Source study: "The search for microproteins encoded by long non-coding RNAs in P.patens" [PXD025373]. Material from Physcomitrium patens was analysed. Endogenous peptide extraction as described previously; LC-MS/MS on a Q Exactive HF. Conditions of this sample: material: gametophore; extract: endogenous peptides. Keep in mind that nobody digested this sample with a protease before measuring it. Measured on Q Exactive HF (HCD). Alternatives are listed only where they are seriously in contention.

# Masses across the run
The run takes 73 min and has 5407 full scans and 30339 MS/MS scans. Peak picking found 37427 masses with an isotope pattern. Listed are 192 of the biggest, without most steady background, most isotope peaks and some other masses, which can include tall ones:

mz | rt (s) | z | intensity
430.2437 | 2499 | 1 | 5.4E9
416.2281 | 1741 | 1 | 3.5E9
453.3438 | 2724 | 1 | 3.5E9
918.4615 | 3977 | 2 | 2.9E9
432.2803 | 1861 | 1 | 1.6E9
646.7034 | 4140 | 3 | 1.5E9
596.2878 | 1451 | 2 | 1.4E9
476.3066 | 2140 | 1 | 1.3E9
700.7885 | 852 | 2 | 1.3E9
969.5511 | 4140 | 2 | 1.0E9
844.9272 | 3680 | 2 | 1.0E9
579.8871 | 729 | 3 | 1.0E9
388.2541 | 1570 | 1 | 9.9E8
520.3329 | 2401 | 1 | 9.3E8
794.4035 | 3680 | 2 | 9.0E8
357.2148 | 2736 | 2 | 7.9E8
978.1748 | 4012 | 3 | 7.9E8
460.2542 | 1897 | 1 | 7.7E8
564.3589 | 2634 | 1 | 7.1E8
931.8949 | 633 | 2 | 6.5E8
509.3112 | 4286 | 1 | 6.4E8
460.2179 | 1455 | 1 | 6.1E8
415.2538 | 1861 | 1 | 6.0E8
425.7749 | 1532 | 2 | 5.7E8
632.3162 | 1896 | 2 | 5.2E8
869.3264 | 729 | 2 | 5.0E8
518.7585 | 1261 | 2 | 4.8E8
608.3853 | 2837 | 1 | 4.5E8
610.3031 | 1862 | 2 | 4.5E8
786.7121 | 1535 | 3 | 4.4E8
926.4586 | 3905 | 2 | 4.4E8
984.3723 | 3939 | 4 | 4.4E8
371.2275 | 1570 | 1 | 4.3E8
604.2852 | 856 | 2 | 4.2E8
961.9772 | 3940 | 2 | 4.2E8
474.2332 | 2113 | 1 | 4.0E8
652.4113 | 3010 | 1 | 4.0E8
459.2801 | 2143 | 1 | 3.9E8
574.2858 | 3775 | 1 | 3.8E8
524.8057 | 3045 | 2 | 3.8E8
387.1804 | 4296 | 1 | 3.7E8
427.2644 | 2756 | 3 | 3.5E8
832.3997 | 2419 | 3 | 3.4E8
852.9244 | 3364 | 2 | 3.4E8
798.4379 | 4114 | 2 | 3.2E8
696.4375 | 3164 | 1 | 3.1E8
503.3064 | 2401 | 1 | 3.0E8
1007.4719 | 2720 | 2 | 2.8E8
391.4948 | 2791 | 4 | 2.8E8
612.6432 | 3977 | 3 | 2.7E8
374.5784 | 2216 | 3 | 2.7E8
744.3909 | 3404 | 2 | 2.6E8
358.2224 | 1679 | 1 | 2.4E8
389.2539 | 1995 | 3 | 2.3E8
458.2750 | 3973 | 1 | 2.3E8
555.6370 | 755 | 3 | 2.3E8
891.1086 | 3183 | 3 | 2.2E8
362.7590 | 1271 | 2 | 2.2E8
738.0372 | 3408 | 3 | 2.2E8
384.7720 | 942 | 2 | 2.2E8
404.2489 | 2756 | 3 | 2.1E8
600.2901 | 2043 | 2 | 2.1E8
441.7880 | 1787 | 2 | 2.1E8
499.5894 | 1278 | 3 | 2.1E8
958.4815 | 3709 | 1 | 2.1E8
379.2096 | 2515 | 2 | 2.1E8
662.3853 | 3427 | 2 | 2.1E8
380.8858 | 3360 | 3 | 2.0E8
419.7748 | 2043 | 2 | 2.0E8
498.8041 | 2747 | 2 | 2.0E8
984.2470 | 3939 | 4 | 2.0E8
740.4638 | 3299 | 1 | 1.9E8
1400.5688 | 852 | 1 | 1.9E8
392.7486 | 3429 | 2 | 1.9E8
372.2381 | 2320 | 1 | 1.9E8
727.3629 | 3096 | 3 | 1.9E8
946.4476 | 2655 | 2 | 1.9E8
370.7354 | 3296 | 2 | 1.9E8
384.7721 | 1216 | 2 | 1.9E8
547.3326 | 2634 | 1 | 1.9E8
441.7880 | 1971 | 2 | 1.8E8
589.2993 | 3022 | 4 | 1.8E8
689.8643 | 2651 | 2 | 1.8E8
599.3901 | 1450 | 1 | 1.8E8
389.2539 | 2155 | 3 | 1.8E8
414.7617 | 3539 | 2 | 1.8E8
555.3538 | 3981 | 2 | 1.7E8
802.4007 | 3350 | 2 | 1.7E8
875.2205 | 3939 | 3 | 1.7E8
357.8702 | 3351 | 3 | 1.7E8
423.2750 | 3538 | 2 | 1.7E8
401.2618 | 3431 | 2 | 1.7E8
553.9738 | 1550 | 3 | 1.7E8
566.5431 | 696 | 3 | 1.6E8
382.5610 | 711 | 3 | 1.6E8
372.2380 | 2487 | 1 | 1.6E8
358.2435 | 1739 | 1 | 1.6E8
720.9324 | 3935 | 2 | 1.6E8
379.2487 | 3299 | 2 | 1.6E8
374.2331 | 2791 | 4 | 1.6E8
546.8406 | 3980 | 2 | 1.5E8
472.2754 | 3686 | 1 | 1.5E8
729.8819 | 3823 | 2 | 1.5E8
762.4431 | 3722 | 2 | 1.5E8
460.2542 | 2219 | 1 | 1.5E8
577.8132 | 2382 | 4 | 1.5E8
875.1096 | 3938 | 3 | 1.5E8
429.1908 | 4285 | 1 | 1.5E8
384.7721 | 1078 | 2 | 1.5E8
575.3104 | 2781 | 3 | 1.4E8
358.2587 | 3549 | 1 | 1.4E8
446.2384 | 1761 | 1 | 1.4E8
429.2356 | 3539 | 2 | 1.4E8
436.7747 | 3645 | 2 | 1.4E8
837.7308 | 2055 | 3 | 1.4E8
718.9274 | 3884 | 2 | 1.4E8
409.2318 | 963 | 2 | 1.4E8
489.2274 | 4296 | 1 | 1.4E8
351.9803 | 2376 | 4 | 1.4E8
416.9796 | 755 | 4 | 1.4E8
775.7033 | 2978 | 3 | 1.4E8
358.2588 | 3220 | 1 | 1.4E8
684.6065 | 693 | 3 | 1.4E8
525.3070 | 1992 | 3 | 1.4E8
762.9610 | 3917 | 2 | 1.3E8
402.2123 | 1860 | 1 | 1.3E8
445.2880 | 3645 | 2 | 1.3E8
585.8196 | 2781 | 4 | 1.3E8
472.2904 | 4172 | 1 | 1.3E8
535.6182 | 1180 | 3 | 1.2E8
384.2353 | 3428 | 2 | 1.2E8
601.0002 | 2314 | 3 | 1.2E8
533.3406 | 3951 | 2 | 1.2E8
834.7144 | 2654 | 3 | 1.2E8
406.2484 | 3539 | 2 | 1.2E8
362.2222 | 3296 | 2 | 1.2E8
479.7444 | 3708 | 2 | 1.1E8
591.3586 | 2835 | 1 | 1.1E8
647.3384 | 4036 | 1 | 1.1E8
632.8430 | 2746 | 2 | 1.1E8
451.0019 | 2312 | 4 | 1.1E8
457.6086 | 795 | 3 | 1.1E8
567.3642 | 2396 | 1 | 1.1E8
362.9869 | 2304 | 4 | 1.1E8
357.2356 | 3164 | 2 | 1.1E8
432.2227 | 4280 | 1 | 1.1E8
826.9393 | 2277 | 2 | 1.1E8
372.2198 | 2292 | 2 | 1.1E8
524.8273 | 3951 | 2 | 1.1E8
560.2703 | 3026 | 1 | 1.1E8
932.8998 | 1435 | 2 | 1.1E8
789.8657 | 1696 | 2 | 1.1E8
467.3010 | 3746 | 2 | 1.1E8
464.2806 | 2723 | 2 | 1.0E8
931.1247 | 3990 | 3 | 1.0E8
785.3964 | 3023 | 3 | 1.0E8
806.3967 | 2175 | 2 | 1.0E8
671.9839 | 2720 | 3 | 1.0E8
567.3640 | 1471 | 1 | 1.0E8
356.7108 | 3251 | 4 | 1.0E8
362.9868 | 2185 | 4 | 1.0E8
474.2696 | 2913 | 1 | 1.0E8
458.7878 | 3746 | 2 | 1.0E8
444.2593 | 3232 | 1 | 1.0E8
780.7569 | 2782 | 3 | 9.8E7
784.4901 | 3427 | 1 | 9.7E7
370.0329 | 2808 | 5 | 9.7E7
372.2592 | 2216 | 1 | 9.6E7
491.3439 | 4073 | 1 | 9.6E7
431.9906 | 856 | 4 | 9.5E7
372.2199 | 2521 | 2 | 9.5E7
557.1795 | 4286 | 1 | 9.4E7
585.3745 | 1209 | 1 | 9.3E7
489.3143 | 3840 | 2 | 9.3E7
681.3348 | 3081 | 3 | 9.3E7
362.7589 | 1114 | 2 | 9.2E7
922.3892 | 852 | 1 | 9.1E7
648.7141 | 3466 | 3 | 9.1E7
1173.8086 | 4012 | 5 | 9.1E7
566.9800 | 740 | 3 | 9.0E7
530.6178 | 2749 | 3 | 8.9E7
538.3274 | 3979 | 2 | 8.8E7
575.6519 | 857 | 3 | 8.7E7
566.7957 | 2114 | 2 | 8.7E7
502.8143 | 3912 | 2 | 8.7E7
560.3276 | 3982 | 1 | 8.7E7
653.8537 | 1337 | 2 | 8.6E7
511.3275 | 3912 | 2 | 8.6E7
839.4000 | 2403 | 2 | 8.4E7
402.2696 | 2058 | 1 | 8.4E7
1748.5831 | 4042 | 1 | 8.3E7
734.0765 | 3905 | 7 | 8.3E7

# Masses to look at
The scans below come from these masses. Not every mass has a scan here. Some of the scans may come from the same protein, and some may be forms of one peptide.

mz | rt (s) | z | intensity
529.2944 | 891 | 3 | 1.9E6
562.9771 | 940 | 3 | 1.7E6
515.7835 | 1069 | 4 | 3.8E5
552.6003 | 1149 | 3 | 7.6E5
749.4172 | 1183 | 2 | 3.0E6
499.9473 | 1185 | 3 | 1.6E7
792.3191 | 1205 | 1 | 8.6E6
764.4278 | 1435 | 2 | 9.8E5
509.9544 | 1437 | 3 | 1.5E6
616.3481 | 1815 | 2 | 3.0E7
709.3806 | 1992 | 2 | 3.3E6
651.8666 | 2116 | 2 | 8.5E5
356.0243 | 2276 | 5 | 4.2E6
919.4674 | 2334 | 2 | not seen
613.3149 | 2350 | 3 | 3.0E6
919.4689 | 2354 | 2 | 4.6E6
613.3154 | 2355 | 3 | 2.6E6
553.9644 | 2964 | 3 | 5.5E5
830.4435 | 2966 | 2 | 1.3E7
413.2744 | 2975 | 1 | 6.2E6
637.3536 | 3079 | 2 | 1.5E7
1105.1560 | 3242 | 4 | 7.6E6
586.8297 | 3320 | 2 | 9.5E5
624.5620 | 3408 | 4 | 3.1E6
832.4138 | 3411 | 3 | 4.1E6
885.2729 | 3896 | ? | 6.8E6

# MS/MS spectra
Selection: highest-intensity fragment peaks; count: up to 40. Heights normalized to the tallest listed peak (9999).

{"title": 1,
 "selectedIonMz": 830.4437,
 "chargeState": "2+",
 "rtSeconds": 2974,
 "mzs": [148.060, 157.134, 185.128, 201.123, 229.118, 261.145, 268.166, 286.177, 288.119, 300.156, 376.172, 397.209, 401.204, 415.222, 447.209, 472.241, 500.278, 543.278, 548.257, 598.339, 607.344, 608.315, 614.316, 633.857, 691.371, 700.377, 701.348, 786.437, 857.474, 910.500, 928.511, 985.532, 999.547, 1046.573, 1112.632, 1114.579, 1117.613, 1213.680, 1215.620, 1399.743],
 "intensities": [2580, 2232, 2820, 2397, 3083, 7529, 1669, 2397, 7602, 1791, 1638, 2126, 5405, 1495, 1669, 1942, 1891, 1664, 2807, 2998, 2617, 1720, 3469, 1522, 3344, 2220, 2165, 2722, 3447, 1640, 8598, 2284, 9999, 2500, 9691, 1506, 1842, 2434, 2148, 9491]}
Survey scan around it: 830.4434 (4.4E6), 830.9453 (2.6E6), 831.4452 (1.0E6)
Candidate: ALTEQASKVALTADLE - confident
Source protein: Ferredoxin--NADP reductase, chloroplastic (LOC112286667, A9SX66)
Fragment annotation: 148.06 is y1; 157.13 is a2; 185.13 is b2; 201.12 is DL-CO internal; 229.12 is DL internal; 261.15 is y2; 268.17 is b3-H2O; 286.18 is b3; 288.12 is TAD internal; 300.16 is ADL internal; 376.17 is y3; 397.21 is b4-H2O; 401.20 is LTAD internal; 415.22 is b4; 447.21 is y4; 472.24 is LTEQ internal; 500.28 is b10^2; 543.28 is b5; 548.26 is y5; 598.34 is b12-H2O^2; 607.34 is b12^2; 614.32 is b6; 633.86 is b13-H2O^2; 691.37 is b14-H2O^2; 700.38 is b14^2; 701.35 is b7; 910.50 is b9-H2O; 928.51 is b9; 999.55 is b10; 1046.57 is y10; 1112.63 is b11; 1117.61 is y11; 1213.68 is b12; 1399.74 is b14

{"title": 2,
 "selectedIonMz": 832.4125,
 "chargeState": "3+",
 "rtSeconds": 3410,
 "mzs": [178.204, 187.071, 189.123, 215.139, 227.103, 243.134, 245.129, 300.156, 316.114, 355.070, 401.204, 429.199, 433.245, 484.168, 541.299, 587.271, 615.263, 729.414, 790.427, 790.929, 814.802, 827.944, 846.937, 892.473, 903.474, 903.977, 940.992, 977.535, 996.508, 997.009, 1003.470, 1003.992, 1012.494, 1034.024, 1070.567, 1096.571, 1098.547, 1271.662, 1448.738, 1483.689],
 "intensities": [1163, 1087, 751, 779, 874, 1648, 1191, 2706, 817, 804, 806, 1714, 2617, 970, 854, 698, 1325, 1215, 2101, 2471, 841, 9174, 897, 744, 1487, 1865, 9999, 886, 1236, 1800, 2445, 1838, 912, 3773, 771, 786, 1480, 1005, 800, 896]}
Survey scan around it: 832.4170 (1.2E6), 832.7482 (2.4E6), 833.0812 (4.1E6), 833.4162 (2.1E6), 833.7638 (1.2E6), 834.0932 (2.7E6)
Candidate: ADLEGEPEPPMHLFKNKEPFIG - probable
Source protein: Ferredoxin--NADP reductase, chloroplastic (LOC112286667, A9SX66)
Fragment annotation: 187.07 is b2; 189.12 is y2; 215.14 is LE-CO internal; 227.10 is EP internal; 243.13 is LE internal; 245.13 is PF internal; 300.16 is b3; 316.11 is EGE internal; 401.20 is a4; 429.20 is b4; 433.25 is y4; 587.27 is a6; 615.26 is b6; 827.94 is y14^2; 892.47 is y15^2; 940.99 is y16^2; 996.51 is y17-H2O^2; 997.01 is y17-NH3^2; 1034.02 is y18^2; 1098.55 is y19^2

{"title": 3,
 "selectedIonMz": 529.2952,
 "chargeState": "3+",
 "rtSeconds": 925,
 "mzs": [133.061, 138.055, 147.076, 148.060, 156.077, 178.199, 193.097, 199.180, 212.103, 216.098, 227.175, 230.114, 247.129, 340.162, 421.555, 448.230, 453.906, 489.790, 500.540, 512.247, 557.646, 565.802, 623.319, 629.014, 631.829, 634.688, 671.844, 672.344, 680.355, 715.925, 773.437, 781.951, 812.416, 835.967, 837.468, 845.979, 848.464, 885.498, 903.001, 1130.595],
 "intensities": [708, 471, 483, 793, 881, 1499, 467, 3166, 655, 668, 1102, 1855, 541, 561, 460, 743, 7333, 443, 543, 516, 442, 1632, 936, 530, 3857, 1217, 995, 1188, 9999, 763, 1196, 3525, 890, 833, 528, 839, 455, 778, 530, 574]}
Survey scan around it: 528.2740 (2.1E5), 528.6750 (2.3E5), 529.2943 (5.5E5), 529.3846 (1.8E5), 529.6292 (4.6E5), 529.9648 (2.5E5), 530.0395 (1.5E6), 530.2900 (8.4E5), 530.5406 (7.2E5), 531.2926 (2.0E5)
Candidate: IIPPGENPKKPGQPN - probable
Source protein: Ferredoxin--NADP reductase, chloroplastic (LOC112286667, A9SX66)
Fragment annotation: 133.06 is y1; 199.18 is a2; 212.10 is y2-H2O; 227.18 is b2; 230.11 is y2; 340.16 is y3-H2O; 421.56 is y12^3; 453.91 is y13^3; 512.25 is y5; 623.32 is y6-NH3; 631.83 is y12^2; 671.84 is y13-NH3^2; 672.34 is y13-NH3^2+i; 680.36 is y13^2; 848.46 is y8-NH3

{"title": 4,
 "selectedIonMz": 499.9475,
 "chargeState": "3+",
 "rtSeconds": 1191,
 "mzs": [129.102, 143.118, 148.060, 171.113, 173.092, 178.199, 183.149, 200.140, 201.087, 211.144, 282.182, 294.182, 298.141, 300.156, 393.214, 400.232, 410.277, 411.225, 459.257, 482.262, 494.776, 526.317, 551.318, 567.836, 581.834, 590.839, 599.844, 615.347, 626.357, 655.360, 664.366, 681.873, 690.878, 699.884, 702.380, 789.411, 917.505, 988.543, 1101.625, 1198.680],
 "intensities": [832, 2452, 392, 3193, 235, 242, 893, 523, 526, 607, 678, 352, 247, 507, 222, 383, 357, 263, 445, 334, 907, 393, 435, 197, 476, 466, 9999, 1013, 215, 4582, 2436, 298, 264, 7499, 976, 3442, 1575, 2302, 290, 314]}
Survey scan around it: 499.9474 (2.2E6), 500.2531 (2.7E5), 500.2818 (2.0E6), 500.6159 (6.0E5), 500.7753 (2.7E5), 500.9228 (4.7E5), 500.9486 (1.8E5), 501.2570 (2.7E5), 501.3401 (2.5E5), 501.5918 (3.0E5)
Candidate: VAEPIAKSSPRTIE - confident
Source protein: Delta-aminolevulinic acid dehydratase, chloroplastic (HEMB, Q43058)
Fragment annotation: 143.12 is a2; 148.06 is y1; 171.11 is b2; 173.09 is AE-CO internal; 183.15 is PI-CO internal; 200.14 is AK internal; 201.09 is AE internal; 211.14 is PI internal; 282.18 is PIA internal; 298.14 is AEP internal; 300.16 is b3; 400.23 is y11^3; 410.28 is PIAK internal; 411.23 is AEPI internal; 459.26 is y8^2; 482.26 is b10-NH3^2; 494.78 is y9^2; 551.32 is y10^2; 590.84 is y11-H2O^2; 599.84 is y11^2; 615.35 is y5; 655.36 is y12-H2O^2; 664.37 is y12^2; 690.88 is y13-H2O^2; 699.88 is y13^2; 702.38 is y6; 789.41 is y7; 917.51 is y8; 988.54 is y9; 1101.63 is y10; 1198.68 is y11

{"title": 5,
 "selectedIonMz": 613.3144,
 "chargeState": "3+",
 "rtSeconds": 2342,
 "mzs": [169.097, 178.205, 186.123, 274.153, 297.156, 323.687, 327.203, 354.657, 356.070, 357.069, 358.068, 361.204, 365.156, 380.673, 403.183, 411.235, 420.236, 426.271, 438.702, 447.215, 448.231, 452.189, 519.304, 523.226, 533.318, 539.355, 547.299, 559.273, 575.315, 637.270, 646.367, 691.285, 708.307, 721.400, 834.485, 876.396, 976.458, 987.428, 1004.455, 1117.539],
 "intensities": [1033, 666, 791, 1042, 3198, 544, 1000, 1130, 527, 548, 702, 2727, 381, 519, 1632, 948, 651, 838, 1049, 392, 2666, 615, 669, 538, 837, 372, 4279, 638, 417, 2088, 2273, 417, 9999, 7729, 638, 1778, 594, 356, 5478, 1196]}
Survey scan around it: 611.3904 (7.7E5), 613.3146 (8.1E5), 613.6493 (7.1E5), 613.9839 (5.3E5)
Candidate: (+42.01)-ANHSANAPAQIPAAAHVVG - confident
Source protein: Uncharacterized protein (LOC112277792, A0A2K1ICH6)
Fragment annotation: 169.10 is AP internal; 297.16 is PAQ internal; 354.66 is b7^2; 361.20 is y8^2; 365.16 is b3; 403.18 is b8^2; 411.24 is y4; 438.70 is b9^2; 448.23 is PAAAH internal; 452.19 is b4; 523.23 is b5; 547.30 is PAAAHV internal; 559.27 is b11^2; 637.27 is b6; 691.29 is b7-NH3; 708.31 is b7; 721.40 is y8; 834.49 is y9; 876.40 is b9; 976.46 is a10; 987.43 is b10-NH3; 1004.46 is b10; 1117.54 is b11

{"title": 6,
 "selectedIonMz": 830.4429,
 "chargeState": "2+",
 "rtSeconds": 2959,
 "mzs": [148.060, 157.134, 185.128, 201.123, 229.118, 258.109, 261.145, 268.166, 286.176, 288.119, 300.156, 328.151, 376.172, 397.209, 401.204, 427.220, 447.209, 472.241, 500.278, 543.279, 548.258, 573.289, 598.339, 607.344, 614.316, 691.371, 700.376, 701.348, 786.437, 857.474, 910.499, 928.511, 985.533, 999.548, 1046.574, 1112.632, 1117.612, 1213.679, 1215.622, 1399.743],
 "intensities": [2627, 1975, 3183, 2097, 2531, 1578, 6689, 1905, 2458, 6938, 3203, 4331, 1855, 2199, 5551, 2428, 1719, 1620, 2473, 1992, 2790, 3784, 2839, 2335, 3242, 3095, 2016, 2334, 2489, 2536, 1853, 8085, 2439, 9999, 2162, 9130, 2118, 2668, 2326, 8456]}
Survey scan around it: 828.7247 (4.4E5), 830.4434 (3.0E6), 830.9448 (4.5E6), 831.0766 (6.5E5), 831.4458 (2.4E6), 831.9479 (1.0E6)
The same precursor as scan 1 and at about the same time. The peaks in common include scan 1's b14^2, y1, y2, y3, y4, y5, y10 and y11.
Candidate: ALTEQASKVALTADLE - confident
Source protein: Ferredoxin--NADP reductase, chloroplastic (LOC112286667, A9SX66)
Fragment annotation: 148.06 is y1; 157.13 is a2; 185.13 is b2; 201.12 is DL-CO internal; 229.12 is DL internal; 258.11 is EQ internal; 261.15 is y2; 268.17 is b3-H2O; 286.18 is b3; 288.12 is TAD internal; 300.16 is ADL internal; 376.17 is y3; 397.21 is b4-H2O; 401.20 is LTAD internal; 447.21 is y4; 472.24 is LTEQ internal; 500.28 is b10^2; 543.28 is b5; 548.26 is y5; 598.34 is b12-H2O^2; 607.34 is b12^2; 614.32 is b6; 691.37 is b14-H2O^2; 700.38 is b14^2; 701.35 is b7; 910.50 is b9-H2O; 928.51 is b9; 999.55 is b10; 1046.57 is y10; 1112.63 is b11; 1117.61 is y11; 1213.68 is b12; 1399.74 is b14

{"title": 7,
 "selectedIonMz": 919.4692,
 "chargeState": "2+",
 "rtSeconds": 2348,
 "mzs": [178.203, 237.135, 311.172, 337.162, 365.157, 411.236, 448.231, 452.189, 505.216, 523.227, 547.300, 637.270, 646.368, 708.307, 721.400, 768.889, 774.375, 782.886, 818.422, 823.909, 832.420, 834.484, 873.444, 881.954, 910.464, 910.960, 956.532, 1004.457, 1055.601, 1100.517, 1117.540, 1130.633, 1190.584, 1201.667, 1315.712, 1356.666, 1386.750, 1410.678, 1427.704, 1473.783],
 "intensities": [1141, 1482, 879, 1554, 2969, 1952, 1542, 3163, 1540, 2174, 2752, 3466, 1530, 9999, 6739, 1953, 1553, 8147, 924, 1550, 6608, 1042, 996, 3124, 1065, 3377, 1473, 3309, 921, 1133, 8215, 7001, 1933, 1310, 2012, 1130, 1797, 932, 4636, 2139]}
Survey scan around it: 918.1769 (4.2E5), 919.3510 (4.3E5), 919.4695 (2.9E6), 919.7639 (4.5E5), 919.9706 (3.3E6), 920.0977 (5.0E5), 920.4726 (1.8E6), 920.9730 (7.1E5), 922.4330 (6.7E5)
Same neutral mass as scan 5, at another charge and at about the same time. Recurring here: scan 5's b5, b6, b7, b10, b11, y4, y8 and y9.
Candidate: (+42.01)-ANHSANAPAQIPAAAHVVG - confident
Source protein: Uncharacterized protein (LOC112277792, A0A2K1ICH6)
Fragment annotation: 237.14 is HV internal; 311.17 is PAAA internal; 337.16 is a3; 365.16 is b3; 411.24 is y4; 448.23 is PAAAH internal; 452.19 is b4; 505.22 is b5-H2O; 523.23 is b5; 547.30 is PAAAHV internal; 637.27 is b6; 708.31 is b7; 721.40 is y8; 774.38 is b16-NH3^2; 782.89 is b16^2; 823.91 is b17-NH3^2; 832.42 is b17^2; 834.48 is y9; 873.44 is b18-NH3^2; 881.95 is b18^2; 910.46 is precursor-H2O^2; 910.96 is precursor-NH3^2; 1004.46 is b10; 1100.52 is b11-NH3; 1117.54 is b11; 1130.63 is y12; 1201.67 is y13; 1315.71 is y14; 1356.67 is b14; 1386.75 is y15; 1410.68 is b15-NH3; 1427.70 is b15; 1473.78 is y16

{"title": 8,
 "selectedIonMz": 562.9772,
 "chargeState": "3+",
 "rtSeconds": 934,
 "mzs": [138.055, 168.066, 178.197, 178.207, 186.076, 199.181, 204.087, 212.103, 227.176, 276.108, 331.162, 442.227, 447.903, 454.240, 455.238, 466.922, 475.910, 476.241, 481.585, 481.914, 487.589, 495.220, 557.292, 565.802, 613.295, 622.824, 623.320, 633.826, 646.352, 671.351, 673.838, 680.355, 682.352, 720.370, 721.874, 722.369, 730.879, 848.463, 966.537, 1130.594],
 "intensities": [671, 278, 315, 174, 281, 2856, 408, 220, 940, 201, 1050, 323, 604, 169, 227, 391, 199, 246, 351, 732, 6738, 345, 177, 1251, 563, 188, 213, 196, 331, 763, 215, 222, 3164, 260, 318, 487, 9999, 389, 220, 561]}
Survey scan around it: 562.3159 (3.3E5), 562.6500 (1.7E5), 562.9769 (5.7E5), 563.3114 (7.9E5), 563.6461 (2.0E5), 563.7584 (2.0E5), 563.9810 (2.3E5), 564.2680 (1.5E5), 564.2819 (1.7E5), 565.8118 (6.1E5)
Relative to scan 3, this peptide measures about 101.05 Da heavier. The peaks in common include scan 3's b2. Shifted by that mass, divided by the ion's charge: that scan's y2 to 331.16 (y3 here), y5 to 613.30 (y6 here), y12^2 to 682.35 (y13^2 here), y12^3 to 455.24 (y13^3 here), y13^2 to 730.88 (y14^2 here).
Candidate: IIPPGENPKKPGQPNT - probable
Source protein: Ferredoxin--NADP reductase, chloroplastic (LOC112286667, A9SX66)
Fragment annotation: 199.18 is a2; 212.10 is NP internal; 227.18 is b2; 331.16 is y3; 455.24 is y13^3; 487.59 is y14^3; 495.22 is PPGEN internal; 613.30 is y6; 623.32 is PGENPK internal; 633.83 is y12^2; 673.84 is y13-NH3^2; 682.35 is y13^2; 721.87 is y14-H2O^2; 722.37 is y14-NH3^2; 730.88 is y14^2; 966.54 is y9

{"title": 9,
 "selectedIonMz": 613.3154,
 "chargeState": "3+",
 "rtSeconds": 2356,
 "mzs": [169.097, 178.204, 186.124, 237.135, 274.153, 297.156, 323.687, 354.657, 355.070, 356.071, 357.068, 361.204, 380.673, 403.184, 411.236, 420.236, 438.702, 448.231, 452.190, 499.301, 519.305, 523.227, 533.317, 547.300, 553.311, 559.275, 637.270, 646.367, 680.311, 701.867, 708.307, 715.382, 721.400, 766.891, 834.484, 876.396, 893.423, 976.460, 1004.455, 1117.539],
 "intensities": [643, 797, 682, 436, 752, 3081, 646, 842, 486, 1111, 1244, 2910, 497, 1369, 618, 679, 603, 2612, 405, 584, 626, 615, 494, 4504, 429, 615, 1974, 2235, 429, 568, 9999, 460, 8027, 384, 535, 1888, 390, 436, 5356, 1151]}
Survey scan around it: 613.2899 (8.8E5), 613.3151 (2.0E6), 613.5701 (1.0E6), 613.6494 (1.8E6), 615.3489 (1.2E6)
The same neutral mass as scan 7, at another charge and at about the same time. Shared peaks include scan 7's b5, b6, b7, b10, b11, y4, y8 and y9.
Candidate: (+42.01)-ANHSANAPAQIPAAAHVVG - confident
Source protein: Uncharacterized protein (LOC112277792, A0A2K1ICH6)
Fragment annotation: 169.10 is AP internal; 237.14 is HV internal; 297.16 is PAQ internal; 354.66 is b7^2; 361.20 is y8^2; 403.18 is b8^2; 411.24 is y4; 438.70 is b9^2; 448.23 is PAAAH internal; 452.19 is b4; 523.23 is b5; 547.30 is PAAAHV internal; 553.31 is y6; 559.28 is b11^2; 637.27 is b6; 680.31 is a7; 708.31 is b7; 721.40 is y8; 834.48 is y9; 876.40 is b9; 976.46 is a10; 1004.46 is b10; 1117.54 is b11

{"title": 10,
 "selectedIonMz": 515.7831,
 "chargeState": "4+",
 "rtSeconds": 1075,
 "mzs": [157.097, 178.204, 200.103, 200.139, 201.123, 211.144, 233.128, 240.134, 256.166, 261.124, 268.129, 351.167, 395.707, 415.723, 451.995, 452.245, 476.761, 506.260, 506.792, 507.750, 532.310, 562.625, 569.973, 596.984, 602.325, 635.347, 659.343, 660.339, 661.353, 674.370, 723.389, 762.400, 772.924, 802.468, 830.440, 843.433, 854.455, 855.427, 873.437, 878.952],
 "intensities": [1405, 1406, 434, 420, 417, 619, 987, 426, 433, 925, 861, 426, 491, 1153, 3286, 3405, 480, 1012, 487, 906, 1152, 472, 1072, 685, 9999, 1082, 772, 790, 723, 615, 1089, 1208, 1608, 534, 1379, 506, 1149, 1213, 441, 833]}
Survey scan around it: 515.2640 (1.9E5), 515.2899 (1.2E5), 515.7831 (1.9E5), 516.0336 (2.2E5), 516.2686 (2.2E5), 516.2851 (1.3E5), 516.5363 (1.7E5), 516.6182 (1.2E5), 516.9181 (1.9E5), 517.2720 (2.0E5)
Candidate: GVVPYVKVQKGDTERKEQ - probable
Source protein: Alkaline phytoceramidase (LOC112289762, A9SEJ5)
Fragment annotation: 157.10 is b2; 233.13 is PY-CO internal; 256.17 is b3; 261.12 is PY internal; 395.71 is y6^2; 452.00 is y15^4; 452.25 is y15^4+i; 476.76 is y16^4; 569.97 is y14^3; 602.33 is y15^3; 635.35 is y16^3; 659.34 is y11^2; 723.39 is y12^2; 772.92 is y13^2; 854.46 is y14^2

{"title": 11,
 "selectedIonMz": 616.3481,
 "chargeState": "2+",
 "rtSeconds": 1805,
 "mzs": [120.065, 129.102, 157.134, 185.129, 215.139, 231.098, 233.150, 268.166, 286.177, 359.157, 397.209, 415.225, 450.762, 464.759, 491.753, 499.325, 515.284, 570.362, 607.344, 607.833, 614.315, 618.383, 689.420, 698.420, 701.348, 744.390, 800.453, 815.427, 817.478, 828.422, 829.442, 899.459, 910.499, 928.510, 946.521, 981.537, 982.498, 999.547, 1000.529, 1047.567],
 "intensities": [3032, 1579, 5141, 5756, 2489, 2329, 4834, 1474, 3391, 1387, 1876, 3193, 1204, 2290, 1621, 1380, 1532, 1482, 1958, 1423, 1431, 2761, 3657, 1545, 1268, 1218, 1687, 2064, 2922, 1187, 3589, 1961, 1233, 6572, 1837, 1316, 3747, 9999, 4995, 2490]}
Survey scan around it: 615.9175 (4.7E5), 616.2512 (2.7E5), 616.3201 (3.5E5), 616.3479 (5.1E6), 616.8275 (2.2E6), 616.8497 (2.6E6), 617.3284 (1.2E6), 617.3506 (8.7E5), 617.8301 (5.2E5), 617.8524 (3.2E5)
Relative to scan 6, this peptide measures about 428.19 Da lighter. Shared peaks include scan 6's b2, b3, b6, b7, b9 and b10. Moved by the same mass: that scan's y5 to 120.07 (y1 here), y10 to 618.38 (y6 here), y11 to 689.42 (y7 here).
Candidate: ALTEQASKVALT - confident
Source protein: Ferredoxin--NADP reductase, chloroplastic (LOC112286667, A9SX66)
Fragment annotation: 120.07 is y1; 157.13 is a2; 185.13 is b2; 215.14 is y2-H2O; 231.10 is TE internal; 233.15 is y2; 268.17 is b3-H2O; 286.18 is b3; 359.16 is TEQ internal; 397.21 is b4-H2O; 464.76 is b9^2; 515.28 is y10-H2O^2; 607.34 is precursor-H2O^2; 607.83 is precursor-NH3^2; 614.32 is b6; 618.38 is y6; 689.42 is y7; 701.35 is b7; 800.45 is y8-NH3; 817.48 is y8; 829.44 is b8; 910.50 is b9-H2O; 928.51 is b9; 946.52 is y9; 981.54 is b10-H2O; 999.55 is b10; 1047.57 is y10

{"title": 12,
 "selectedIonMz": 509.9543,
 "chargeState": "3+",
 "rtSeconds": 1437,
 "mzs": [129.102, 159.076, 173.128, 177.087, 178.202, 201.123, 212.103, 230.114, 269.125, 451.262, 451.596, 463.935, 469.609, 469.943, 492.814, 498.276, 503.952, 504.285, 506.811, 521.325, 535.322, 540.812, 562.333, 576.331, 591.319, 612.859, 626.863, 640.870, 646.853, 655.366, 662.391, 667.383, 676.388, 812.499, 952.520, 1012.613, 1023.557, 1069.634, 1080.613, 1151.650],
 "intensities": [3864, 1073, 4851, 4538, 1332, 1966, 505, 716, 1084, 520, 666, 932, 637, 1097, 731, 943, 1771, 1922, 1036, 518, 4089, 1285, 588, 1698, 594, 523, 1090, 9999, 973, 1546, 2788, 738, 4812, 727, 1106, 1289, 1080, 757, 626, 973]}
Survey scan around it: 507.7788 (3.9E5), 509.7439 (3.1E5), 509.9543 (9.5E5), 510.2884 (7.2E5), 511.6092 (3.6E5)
Candidate: TVKSVERIVGPNATG - probable
Source protein: Ferredoxin--NADP reductase, chloroplastic (LOC112286667, A9SX66)
Fragment annotation: 159.08 is y2-H2O; 173.13 is a2; 177.09 is y2; 201.12 is b2; 212.10 is PN internal; 230.11 is y3-H2O; 269.13 is GPN internal; 503.95 is precursor-H2O^3; 504.29 is precursor-H2O^3+i; 506.81 is b9^2; 535.32 is b10^2; 591.32 is y12-H2O^2; 640.87 is b12^2; 655.37 is y13-H2O^2; 667.38 is b13-H2O^2; 676.39 is b13^2; 1012.61 is b9; 1069.63 is b10

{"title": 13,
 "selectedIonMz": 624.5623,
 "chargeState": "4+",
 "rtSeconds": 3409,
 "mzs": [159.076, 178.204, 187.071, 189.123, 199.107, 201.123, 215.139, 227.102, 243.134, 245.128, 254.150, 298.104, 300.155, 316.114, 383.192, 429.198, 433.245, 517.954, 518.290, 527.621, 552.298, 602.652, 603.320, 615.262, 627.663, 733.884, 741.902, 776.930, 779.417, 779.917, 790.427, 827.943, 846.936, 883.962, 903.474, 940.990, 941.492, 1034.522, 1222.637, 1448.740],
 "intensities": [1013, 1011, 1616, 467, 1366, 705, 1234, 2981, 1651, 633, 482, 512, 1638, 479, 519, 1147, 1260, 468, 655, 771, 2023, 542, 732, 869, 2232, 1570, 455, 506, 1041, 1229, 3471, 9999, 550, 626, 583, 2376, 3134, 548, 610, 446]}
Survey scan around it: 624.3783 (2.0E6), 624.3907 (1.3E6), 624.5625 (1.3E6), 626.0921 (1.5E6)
The same neutral mass as scan 2, at another charge and at about the same time. Shared peaks include that scan's b2, b3, b4, b6, y2, y4, y14^2 and y16^2.
Candidate: ADLEGEPEPPMHLFKNKEPFIG - probable
Source protein: Ferredoxin--NADP reductase, chloroplastic (LOC112286667, A9SX66)
Fragment annotation: 159.08 is a2; 187.07 is b2; 189.12 is y2; 199.11 is EP-CO internal; 215.14 is LE-CO internal; 227.10 is EP internal; 243.13 is LE internal; 245.13 is PF internal; 298.10 is EGE-H2O internal; 300.16 is b3; 316.11 is EGE internal; 429.20 is b4; 433.25 is y4; 552.30 is y14^3; 615.26 is b6; 627.66 is y16^3; 779.42 is y13^2; 779.92 is y13^2+i; 827.94 is y14^2; 940.99 is y16^2; 941.49 is y16^2+i

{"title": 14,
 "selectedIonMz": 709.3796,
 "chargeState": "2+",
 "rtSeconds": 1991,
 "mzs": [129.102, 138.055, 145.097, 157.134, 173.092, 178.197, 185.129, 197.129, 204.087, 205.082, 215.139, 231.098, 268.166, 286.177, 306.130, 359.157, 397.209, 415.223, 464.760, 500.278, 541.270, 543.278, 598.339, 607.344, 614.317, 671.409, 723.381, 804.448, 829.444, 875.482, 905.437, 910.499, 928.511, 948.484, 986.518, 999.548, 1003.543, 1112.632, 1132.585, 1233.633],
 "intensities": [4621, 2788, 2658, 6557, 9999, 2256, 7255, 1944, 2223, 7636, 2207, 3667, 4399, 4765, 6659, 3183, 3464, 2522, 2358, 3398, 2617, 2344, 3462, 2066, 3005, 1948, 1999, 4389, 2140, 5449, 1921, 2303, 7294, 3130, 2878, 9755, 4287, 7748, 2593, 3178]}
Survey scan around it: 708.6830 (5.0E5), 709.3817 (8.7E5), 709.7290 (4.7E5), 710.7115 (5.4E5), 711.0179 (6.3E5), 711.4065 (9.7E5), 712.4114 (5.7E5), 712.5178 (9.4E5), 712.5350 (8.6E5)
Relative to scan 11, the neutral mass is about 186.06 Da heavier. Recurring here: scan 11's b2, b3, b6, b8, b9, b9^2 and b10. Shifted by that mass: scan 11's y1 to 306.13 (y3 here), y6 to 804.45 (y8 here), y7 to 875.48 (y9 here), y8 to 1003.54 (y10 here), y9 to 1132.59 (y11 here).
Candidate: ALTEQASKVALTAD - confident
Source protein: Ferredoxin--NADP reductase, chloroplastic (LOC112286667, A9SX66)
Fragment annotation: 145.10 is TA-CO internal; 157.13 is a2; 173.09 is TA internal; 185.13 is b2; 197.13 is LT-H2O internal; 205.08 is y2; 215.14 is LT internal; 231.10 is TE internal; 268.17 is b3-H2O; 286.18 is b3; 306.13 is y3; 359.16 is TEQ internal; 397.21 is b4-H2O; 415.22 is b4; 464.76 is b9^2; 500.28 is b10^2; 543.28 is b5; 598.34 is b12-H2O^2; 607.34 is b12^2; 614.32 is b6; 804.45 is y8; 829.44 is b8; 875.48 is y9; 910.50 is b9-H2O; 928.51 is b9; 986.52 is y10-NH3; 999.55 is b10; 1003.54 is y10; 1112.63 is b11; 1132.59 is y11; 1233.63 is y12

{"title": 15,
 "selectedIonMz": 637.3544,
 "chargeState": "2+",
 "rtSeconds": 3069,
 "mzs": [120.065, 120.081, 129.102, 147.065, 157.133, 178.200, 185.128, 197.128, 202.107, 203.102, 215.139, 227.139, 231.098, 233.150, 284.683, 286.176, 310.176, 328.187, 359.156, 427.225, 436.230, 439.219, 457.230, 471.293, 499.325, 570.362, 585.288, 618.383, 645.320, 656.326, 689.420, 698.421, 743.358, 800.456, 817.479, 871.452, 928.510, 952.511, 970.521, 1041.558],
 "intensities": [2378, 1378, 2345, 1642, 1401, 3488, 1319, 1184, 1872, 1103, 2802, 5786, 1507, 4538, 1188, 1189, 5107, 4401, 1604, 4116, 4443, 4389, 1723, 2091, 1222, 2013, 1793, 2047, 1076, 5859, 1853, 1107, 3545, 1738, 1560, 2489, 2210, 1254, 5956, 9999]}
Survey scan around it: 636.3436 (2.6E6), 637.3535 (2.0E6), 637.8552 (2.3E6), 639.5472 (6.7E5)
Compared with scan 11, the neutral mass is about 42.01 Da heavier. Recurring here: scan 11's y1, y2, y6, y7 and y8. Moved by the same mass: scan 11's b2 to 227.14, b3 to 328.19, b6 to 656.33, b7 to 743.36, b8 to 871.45.
Candidate: (+42.01)-ALTEQASKVALT - confident
Source protein: Ferredoxin--NADP reductase, chloroplastic (LOC112286667, A9SX66)
Fragment annotation: 120.07 is y1; 157.13 is AL-CO internal; 185.13 is AL internal; 203.10 is TE-CO internal; 215.14 is y2-H2O; 227.14 is b2; 231.10 is TE internal; 233.15 is y2; 286.18 is y3-H2O; 310.18 is b3-H2O; 328.19 is b3; 359.16 is TEQ internal; 427.23 is b8-H2O^2; 436.23 is b8^2; 439.22 is b4-H2O; 457.23 is b4; 585.29 is b5; 618.38 is y6; 656.33 is b6; 689.42 is y7; 743.36 is b7; 800.46 is y8-NH3; 817.48 is y8; 871.45 is b8; 928.51 is y9-H2O; 952.51 is b9-H2O; 970.52 is b9; 1041.56 is b10

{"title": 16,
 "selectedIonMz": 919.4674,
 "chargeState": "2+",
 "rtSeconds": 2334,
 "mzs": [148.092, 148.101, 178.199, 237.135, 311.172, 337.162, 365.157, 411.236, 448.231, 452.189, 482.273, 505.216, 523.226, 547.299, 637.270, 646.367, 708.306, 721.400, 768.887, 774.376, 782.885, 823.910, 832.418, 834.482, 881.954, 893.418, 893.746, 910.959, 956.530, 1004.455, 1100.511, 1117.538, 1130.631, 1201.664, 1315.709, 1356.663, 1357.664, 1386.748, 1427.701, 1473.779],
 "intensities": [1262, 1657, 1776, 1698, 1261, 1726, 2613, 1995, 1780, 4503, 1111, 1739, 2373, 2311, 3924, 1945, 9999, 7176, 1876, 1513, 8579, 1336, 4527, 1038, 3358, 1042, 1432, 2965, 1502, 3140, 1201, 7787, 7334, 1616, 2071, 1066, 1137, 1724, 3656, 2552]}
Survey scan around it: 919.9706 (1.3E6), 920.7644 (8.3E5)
The same neutral mass as scan 5, at another charge and at about the same time. The peaks in common include that scan's b5, b6, b7, b10, b11, y4, y8 and y9.
Candidate: (+42.01)-ANHSANAPAQIPAAAHVVG - confident
Source protein: Uncharacterized protein (LOC112277792, A0A2K1ICH6)
Fragment annotation: 237.14 is HV internal; 311.17 is PAAA internal; 337.16 is a3; 365.16 is b3; 411.24 is y4; 448.23 is PAAAH internal; 452.19 is b4; 482.27 is y5; 505.22 is b5-H2O; 523.23 is b5; 547.30 is PAAAHV internal; 637.27 is b6; 708.31 is b7; 721.40 is y8; 774.38 is b16-NH3^2; 782.89 is b16^2; 823.91 is b17-NH3^2; 832.42 is b17^2; 834.48 is y9; 881.95 is b18^2; 910.96 is precursor-NH3^2; 1004.46 is b10; 1100.51 is b11-NH3; 1117.54 is b11; 1130.63 is y12; 1201.66 is y13; 1315.71 is y14; 1356.66 is b14; 1357.66 is b14+i; 1386.75 is y15; 1427.70 is b15; 1473.78 is y16

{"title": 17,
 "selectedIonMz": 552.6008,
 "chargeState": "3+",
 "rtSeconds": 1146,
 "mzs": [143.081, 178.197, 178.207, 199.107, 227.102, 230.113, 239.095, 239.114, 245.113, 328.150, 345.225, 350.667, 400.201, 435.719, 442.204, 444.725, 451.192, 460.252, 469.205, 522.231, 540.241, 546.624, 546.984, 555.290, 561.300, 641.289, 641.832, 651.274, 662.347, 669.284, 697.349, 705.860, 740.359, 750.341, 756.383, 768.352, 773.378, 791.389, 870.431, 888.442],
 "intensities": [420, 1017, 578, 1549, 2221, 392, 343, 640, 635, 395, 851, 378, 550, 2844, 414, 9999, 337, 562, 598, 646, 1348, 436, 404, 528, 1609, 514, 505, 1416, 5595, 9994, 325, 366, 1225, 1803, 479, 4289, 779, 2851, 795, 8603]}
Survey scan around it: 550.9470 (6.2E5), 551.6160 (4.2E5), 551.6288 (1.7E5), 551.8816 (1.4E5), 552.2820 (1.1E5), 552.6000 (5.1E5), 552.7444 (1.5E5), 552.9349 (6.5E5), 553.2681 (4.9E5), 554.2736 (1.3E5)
Candidate: HTETAEVPETTDRVA - confident
Source protein: tRNA-binding domain-containing protein (LOC112292069, A0A2K1L6P8)
Fragment annotation: 199.11 is PE-CO internal; 227.10 is PE internal; 239.11 is b2; 328.15 is PET internal; 345.23 is y3; 435.72 is y8-H2O^2; 444.73 is y8^2; 451.19 is b4-H2O; 460.25 is y4; 469.21 is b4; 522.23 is b5-H2O; 540.24 is b5; 561.30 is y5; 641.29 is a6; 651.27 is b6-H2O; 662.35 is y6; 669.28 is b6; 740.36 is a7; 750.34 is b7-H2O; 768.35 is b7; 773.38 is y7-H2O; 791.39 is y7; 870.43 is y8-H2O; 888.44 is y8

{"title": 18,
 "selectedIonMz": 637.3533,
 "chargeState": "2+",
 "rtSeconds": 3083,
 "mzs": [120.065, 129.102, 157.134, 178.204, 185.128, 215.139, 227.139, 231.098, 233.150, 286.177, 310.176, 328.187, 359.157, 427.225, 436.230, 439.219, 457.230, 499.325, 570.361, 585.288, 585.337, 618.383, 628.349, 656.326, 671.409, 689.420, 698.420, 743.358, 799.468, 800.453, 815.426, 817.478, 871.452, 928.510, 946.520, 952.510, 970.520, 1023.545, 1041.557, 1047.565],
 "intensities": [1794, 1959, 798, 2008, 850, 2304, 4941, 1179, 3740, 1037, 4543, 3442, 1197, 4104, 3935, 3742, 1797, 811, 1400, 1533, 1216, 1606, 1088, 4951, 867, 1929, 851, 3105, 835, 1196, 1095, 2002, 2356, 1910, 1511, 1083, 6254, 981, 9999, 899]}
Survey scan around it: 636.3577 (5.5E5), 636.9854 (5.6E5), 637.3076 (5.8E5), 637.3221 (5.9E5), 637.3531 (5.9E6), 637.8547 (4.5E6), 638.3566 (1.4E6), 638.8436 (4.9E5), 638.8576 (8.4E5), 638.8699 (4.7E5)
Same precursor as scan 15 and at about the same time. The peaks in common include that scan's b8^2, b9, b10, y1, y2, y6, y7 and y8.
Candidate: (+42.01)-ALTEQASKVALT - confident
Source protein: Ferredoxin--NADP reductase, chloroplastic (LOC112286667, A9SX66)
Fragment annotation: 120.07 is y1; 157.13 is AL-CO internal; 185.13 is AL internal; 215.14 is y2-H2O; 227.14 is b2; 231.10 is TE internal; 233.15 is y2; 286.18 is y3-H2O; 310.18 is b3-H2O; 328.19 is b3; 359.16 is TEQ internal; 427.23 is b8-H2O^2; 436.23 is b8^2; 439.22 is b4-H2O; 457.23 is b4; 585.29 is b5; 618.38 is y6; 628.35 is precursor-H2O^2; 656.33 is b6; 671.41 is y7-H2O; 689.42 is y7; 743.36 is b7; 799.47 is y8-H2O; 800.45 is y8-NH3; 817.48 is y8; 871.45 is b8; 928.51 is y9-H2O; 946.52 is y9; 952.51 is b9-H2O; 970.52 is b9; 1023.55 is b10-H2O; 1041.56 is b10; 1047.57 is y10

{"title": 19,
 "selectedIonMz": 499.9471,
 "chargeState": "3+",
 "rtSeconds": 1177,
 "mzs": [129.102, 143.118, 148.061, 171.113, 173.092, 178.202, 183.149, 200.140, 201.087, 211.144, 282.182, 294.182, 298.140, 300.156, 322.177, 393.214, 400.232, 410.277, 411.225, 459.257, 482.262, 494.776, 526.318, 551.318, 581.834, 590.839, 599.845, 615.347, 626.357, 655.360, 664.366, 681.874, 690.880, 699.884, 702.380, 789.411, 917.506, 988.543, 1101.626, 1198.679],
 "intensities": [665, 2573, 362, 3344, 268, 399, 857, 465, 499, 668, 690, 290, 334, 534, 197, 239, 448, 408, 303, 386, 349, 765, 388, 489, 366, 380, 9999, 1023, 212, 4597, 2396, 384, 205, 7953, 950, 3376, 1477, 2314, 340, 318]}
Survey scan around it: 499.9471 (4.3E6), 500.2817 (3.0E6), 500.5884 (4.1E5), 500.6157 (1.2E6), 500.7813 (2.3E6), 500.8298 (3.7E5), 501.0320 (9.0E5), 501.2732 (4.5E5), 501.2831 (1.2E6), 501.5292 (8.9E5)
The same precursor as scan 4 and at about the same time. Shared peaks include scan 4's y9^2, y10, y10^2, y11, y11^2, y11^3, y12^2 and y13^2.
Candidate: VAEPIAKSSPRTIE - confident
Source protein: Delta-aminolevulinic acid dehydratase, chloroplastic (HEMB, Q43058)
Fragment annotation: 143.12 is a2; 148.06 is y1; 171.11 is b2; 173.09 is AE-CO internal; 183.15 is PI-CO internal; 200.14 is AK internal; 201.09 is AE internal; 211.14 is PI internal; 282.18 is PIA internal; 298.14 is AEP internal; 300.16 is b3; 400.23 is y11^3; 410.28 is PIAK internal; 411.23 is AEPI internal; 459.26 is y8^2; 482.26 is b10-NH3^2; 494.78 is y9^2; 551.32 is y10^2; 590.84 is y11-H2O^2; 599.85 is y11^2; 615.35 is y5; 655.36 is y12-H2O^2; 664.37 is y12^2; 690.88 is y13-H2O^2; 699.88 is y13^2; 702.38 is y6; 789.41 is y7; 917.51 is y8; 988.54 is y9; 1101.63 is y10; 1198.68 is y11

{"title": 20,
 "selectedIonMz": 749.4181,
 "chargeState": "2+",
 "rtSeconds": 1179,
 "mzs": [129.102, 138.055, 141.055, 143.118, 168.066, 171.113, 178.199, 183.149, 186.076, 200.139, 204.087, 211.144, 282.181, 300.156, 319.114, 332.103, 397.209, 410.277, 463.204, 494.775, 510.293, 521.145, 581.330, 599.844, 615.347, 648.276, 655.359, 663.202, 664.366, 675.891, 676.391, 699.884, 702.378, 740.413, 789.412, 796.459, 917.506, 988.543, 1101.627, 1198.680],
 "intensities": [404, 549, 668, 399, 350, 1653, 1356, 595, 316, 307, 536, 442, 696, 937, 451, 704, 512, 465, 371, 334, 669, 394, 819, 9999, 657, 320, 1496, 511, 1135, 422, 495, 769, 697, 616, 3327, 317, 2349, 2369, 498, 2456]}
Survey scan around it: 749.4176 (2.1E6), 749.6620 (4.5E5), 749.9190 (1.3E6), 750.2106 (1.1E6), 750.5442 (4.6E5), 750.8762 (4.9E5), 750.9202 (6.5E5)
Same neutral mass as scan 4, at another charge and at about the same time. The peaks in common include scan 4's y8, y9, y9^2, y10, y11, y11^2, y12^2 and y13^2.
Candidate: VAEPIAKSSPRTIE - confident
Source protein: Delta-aminolevulinic acid dehydratase, chloroplastic (HEMB, Q43058)
Fragment annotation: 143.12 is a2; 171.11 is b2; 183.15 is PI-CO internal; 200.14 is AK internal; 211.14 is PI internal; 282.18 is PIA internal; 300.16 is b3; 397.21 is b4; 410.28 is PIAK internal; 494.78 is y9^2; 510.29 is b5; 581.33 is b6; 599.84 is y11^2; 615.35 is y5; 655.36 is y12-H2O^2; 664.37 is y12^2; 675.89 is b13^2; 676.39 is b13^2+i; 699.88 is y13^2; 702.38 is y6; 740.41 is precursor-H2O^2; 789.41 is y7; 796.46 is b8; 917.51 is y8; 988.54 is y9; 1101.63 is y10; 1198.68 is y11

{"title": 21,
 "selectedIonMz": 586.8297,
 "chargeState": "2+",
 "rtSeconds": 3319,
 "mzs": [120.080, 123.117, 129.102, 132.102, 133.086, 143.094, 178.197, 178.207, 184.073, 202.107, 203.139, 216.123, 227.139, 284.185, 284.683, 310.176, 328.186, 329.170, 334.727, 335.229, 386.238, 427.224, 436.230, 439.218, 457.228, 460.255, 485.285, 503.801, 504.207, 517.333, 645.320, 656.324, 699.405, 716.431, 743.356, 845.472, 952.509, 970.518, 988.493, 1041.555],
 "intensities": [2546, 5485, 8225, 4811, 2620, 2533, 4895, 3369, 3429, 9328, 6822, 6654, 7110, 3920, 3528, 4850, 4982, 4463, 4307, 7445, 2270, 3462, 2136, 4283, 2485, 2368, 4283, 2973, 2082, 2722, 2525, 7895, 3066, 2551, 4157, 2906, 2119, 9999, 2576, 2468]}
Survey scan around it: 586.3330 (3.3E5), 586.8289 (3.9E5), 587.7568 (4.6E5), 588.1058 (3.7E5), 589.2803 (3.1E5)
Compared with scan 18, the neutral mass is about 101.05 Da lighter. The peaks in common include that scan's b2, b3, b4, b6, b7, b8^2, b9 and b10. Shifted by that mass: scan 18's y2 to 132.10 (y1 here), y6 to 517.33 (y5 here), y8 to 716.43 (y7 here), y9 to 845.47 (y8 here).
Candidate: (+42.01)-ALTEQASKVAL - confident
Source protein: Ferredoxin--NADP reductase, chloroplastic (LOC112286667, A9SX66)
Fragment annotation: 132.10 is y1; 203.14 is y2; 227.14 is b2; 310.18 is b3-H2O; 328.19 is b3; 386.24 is ASKV internal; 427.22 is b8-H2O^2; 436.23 is b8^2; 439.22 is b4-H2O; 457.23 is b4; 517.33 is y5; 656.32 is b6; 699.41 is y7-NH3; 716.43 is y7; 743.36 is b7; 845.47 is y8; 952.51 is b9-H2O; 970.52 is b9; 1041.56 is b10

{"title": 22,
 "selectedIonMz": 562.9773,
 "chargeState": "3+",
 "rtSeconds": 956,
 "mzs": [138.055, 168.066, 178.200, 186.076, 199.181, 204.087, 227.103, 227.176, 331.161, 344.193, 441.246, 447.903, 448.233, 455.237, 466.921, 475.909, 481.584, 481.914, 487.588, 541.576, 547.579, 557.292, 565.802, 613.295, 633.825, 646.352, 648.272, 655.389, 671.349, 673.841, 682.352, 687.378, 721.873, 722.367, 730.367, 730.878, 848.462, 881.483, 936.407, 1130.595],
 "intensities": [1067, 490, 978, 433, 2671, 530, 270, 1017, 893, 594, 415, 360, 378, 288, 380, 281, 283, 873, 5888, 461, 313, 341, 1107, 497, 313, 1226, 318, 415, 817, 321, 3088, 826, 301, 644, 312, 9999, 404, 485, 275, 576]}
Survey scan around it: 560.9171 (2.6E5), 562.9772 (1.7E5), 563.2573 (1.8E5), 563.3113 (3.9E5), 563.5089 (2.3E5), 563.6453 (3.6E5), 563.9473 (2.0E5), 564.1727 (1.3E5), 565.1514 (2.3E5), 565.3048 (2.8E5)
Same precursor as scan 8 and at about the same time. Shared peaks include scan 8's b2, y3, y6, y12^2, y13^2, y13^3, y14^2 and y14^3.
Candidate: IIPPGENPKKPGQPNT - probable
Source protein: Ferredoxin--NADP reductase, chloroplastic (LOC112286667, A9SX66)
Fragment annotation: 199.18 is a2; 227.18 is b2; 331.16 is y3; 455.24 is y13^3; 487.59 is y14^3; 613.30 is y6; 633.83 is y12^2; 673.84 is y13-NH3^2; 682.35 is y13^2; 721.87 is y14-H2O^2; 722.37 is y14-NH3^2; 730.88 is y14^2

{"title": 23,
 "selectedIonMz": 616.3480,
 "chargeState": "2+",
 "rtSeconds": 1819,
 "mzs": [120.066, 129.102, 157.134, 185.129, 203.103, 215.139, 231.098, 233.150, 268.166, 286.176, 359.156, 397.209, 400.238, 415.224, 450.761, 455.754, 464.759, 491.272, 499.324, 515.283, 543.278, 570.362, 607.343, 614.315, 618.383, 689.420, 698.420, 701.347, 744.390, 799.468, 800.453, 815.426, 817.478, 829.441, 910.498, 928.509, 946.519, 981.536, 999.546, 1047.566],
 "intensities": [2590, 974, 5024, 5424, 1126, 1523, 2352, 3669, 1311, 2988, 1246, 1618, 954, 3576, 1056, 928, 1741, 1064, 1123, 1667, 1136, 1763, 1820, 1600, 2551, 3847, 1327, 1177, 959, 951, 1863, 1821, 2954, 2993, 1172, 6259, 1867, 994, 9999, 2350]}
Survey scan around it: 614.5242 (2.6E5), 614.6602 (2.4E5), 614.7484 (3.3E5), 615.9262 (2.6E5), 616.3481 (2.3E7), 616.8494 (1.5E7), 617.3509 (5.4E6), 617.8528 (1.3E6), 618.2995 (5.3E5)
The same precursor as scan 11 and at about the same time. Shared peaks include scan 11's b10, y1, y2, y6, y7, y8, y9 and y10.
Candidate: ALTEQASKVALT - confident
Source protein: Ferredoxin--NADP reductase, chloroplastic (LOC112286667, A9SX66)
Fragment annotation: 120.07 is y1; 157.13 is a2; 185.13 is b2; 203.10 is TE-CO internal; 215.14 is y2-H2O; 231.10 is TE internal; 233.15 is y2; 268.17 is b3-H2O; 286.18 is b3; 359.16 is TEQ internal; 397.21 is b4-H2O; 400.24 is y8-H2O^2; 455.75 is b9-H2O^2; 464.76 is b9^2; 491.27 is b10-H2O^2; 515.28 is y10-H2O^2; 543.28 is b5; 607.34 is precursor-H2O^2; 614.32 is b6; 618.38 is y6; 689.42 is y7; 701.35 is b7; 799.47 is y8-H2O; 800.45 is y8-NH3; 817.48 is y8; 829.44 is b8; 910.50 is b9-H2O; 928.51 is b9; 946.52 is y9; 981.54 is b10-H2O; 999.55 is b10; 1047.57 is y10

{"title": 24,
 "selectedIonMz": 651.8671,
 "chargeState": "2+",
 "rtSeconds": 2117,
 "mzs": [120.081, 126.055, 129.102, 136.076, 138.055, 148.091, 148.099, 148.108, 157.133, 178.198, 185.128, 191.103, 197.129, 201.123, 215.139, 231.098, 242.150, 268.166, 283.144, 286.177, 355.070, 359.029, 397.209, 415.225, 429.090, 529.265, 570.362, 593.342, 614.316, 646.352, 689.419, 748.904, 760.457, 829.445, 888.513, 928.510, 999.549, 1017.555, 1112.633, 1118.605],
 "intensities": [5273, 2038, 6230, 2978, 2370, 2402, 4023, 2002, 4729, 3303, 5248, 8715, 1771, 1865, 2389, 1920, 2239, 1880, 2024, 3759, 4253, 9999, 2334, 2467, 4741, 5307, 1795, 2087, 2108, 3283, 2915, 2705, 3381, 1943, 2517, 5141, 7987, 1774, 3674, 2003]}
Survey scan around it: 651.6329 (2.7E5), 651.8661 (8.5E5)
Relative to scan 11, the neutral mass is about 71.04 Da heavier. Shared peaks include scan 11's b2, b3, b6, b8, b9 and b10. Moved by the same mass: scan 11's y1 to 191.10 (y2 here), y6 to 689.42 (y7 here), y7 to 760.46 (y8 here), y8 to 888.51 (y9 here), y9 to 1017.56 (y10 here).
Candidate: ALTEQASKVALTA - confident
Source protein: Ferredoxin--NADP reductase, chloroplastic (LOC112286667, A9SX66)
Fragment annotation: 157.13 is a2; 185.13 is b2; 191.10 is y2; 197.13 is LT-H2O internal; 215.14 is LT internal; 231.10 is TE internal; 268.17 is b3-H2O; 286.18 is b3; 397.21 is b4-H2O; 614.32 is b6; 689.42 is y7; 760.46 is y8; 829.45 is b8; 888.51 is y9; 928.51 is b9; 999.55 is b10; 1017.56 is y10; 1112.63 is b11; 1118.61 is y11

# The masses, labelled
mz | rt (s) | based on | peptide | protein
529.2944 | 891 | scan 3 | IIPPGENPKKPGQPN | Ferredoxin--NADP reductase, chloroplastic (A9SX66)
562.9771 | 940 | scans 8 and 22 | IIPPGENPKKPGQPNT | Ferredoxin--NADP reductase, chloroplastic (A9SX66)
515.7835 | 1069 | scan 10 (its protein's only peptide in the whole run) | GVVPYVKVQKGDTERKEQ | Alkaline phytoceramidase (A9SEJ5) (rests on one peptide)
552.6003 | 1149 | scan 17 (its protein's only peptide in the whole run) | HTETAEVPETTDRVA | tRNA-binding domain-containing protein (A0A2K1L6P8) (rests on one peptide)
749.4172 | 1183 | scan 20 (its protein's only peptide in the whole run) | VAEPIAKSSPRTIE | HEMB (rests on one peptide)
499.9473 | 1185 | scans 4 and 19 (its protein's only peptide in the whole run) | VAEPIAKSSPRTIE | HEMB (rests on one peptide)
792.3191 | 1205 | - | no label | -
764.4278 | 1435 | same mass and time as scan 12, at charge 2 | TVKSVERIVGPNATG | Ferredoxin--NADP reductase, chloroplastic (A9SX66)
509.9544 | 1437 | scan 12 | TVKSVERIVGPNATG | Ferredoxin--NADP reductase, chloroplastic (A9SX66)
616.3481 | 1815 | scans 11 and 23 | ALTEQASKVALT | Ferredoxin--NADP reductase, chloroplastic (A9SX66)
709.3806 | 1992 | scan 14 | ALTEQASKVALTAD | Ferredoxin--NADP reductase, chloroplastic (A9SX66)
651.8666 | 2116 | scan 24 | ALTEQASKVALTA | Ferredoxin--NADP reductase, chloroplastic (A9SX66)
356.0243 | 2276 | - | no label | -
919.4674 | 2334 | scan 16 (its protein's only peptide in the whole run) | (+42.01)-ANHSANAPAQIPAAAHVVG | Uncharacterized protein (A0A2K1ICH6) (rests on one peptide)
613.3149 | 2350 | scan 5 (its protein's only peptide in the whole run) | (+42.01)-ANHSANAPAQIPAAAHVVG | Uncharacterized protein (A0A2K1ICH6) (rests on one peptide)
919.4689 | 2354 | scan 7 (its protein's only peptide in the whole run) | (+42.01)-ANHSANAPAQIPAAAHVVG | Uncharacterized protein (A0A2K1ICH6) (rests on one peptide)
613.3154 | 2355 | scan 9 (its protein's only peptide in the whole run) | (+42.01)-ANHSANAPAQIPAAAHVVG | Uncharacterized protein (A0A2K1ICH6) (rests on one peptide)
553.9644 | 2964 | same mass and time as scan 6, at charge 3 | ALTEQASKVALTADLE | Ferredoxin--NADP reductase, chloroplastic (A9SX66)
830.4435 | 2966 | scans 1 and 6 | ALTEQASKVALTADLE | Ferredoxin--NADP reductase, chloroplastic (A9SX66)
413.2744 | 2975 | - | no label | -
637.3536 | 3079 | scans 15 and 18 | (+42.01)-ALTEQASKVALT | Ferredoxin--NADP reductase, chloroplastic (A9SX66)
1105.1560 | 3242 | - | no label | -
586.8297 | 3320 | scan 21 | (+42.01)-ALTEQASKVAL | Ferredoxin--NADP reductase, chloroplastic (A9SX66)
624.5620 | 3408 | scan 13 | ADLEGEPEPPMHLFKNKEPFIG | Ferredoxin--NADP reductase, chloroplastic (A9SX66)
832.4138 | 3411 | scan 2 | ADLEGEPEPPMHLFKNKEPFIG | Ferredoxin--NADP reductase, chloroplastic (A9SX66)
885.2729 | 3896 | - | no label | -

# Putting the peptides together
- Scans 1, 2, 3, 6, 8, 11, 12, 13, 14, 15, 18, 21, 22, 23 and 24: 9 peptides of Ferredoxin--NADP reductase, chloroplastic (LOC112286667, A9SX66). These scans cover residues 65-113 and 136-151 of its 378 residues.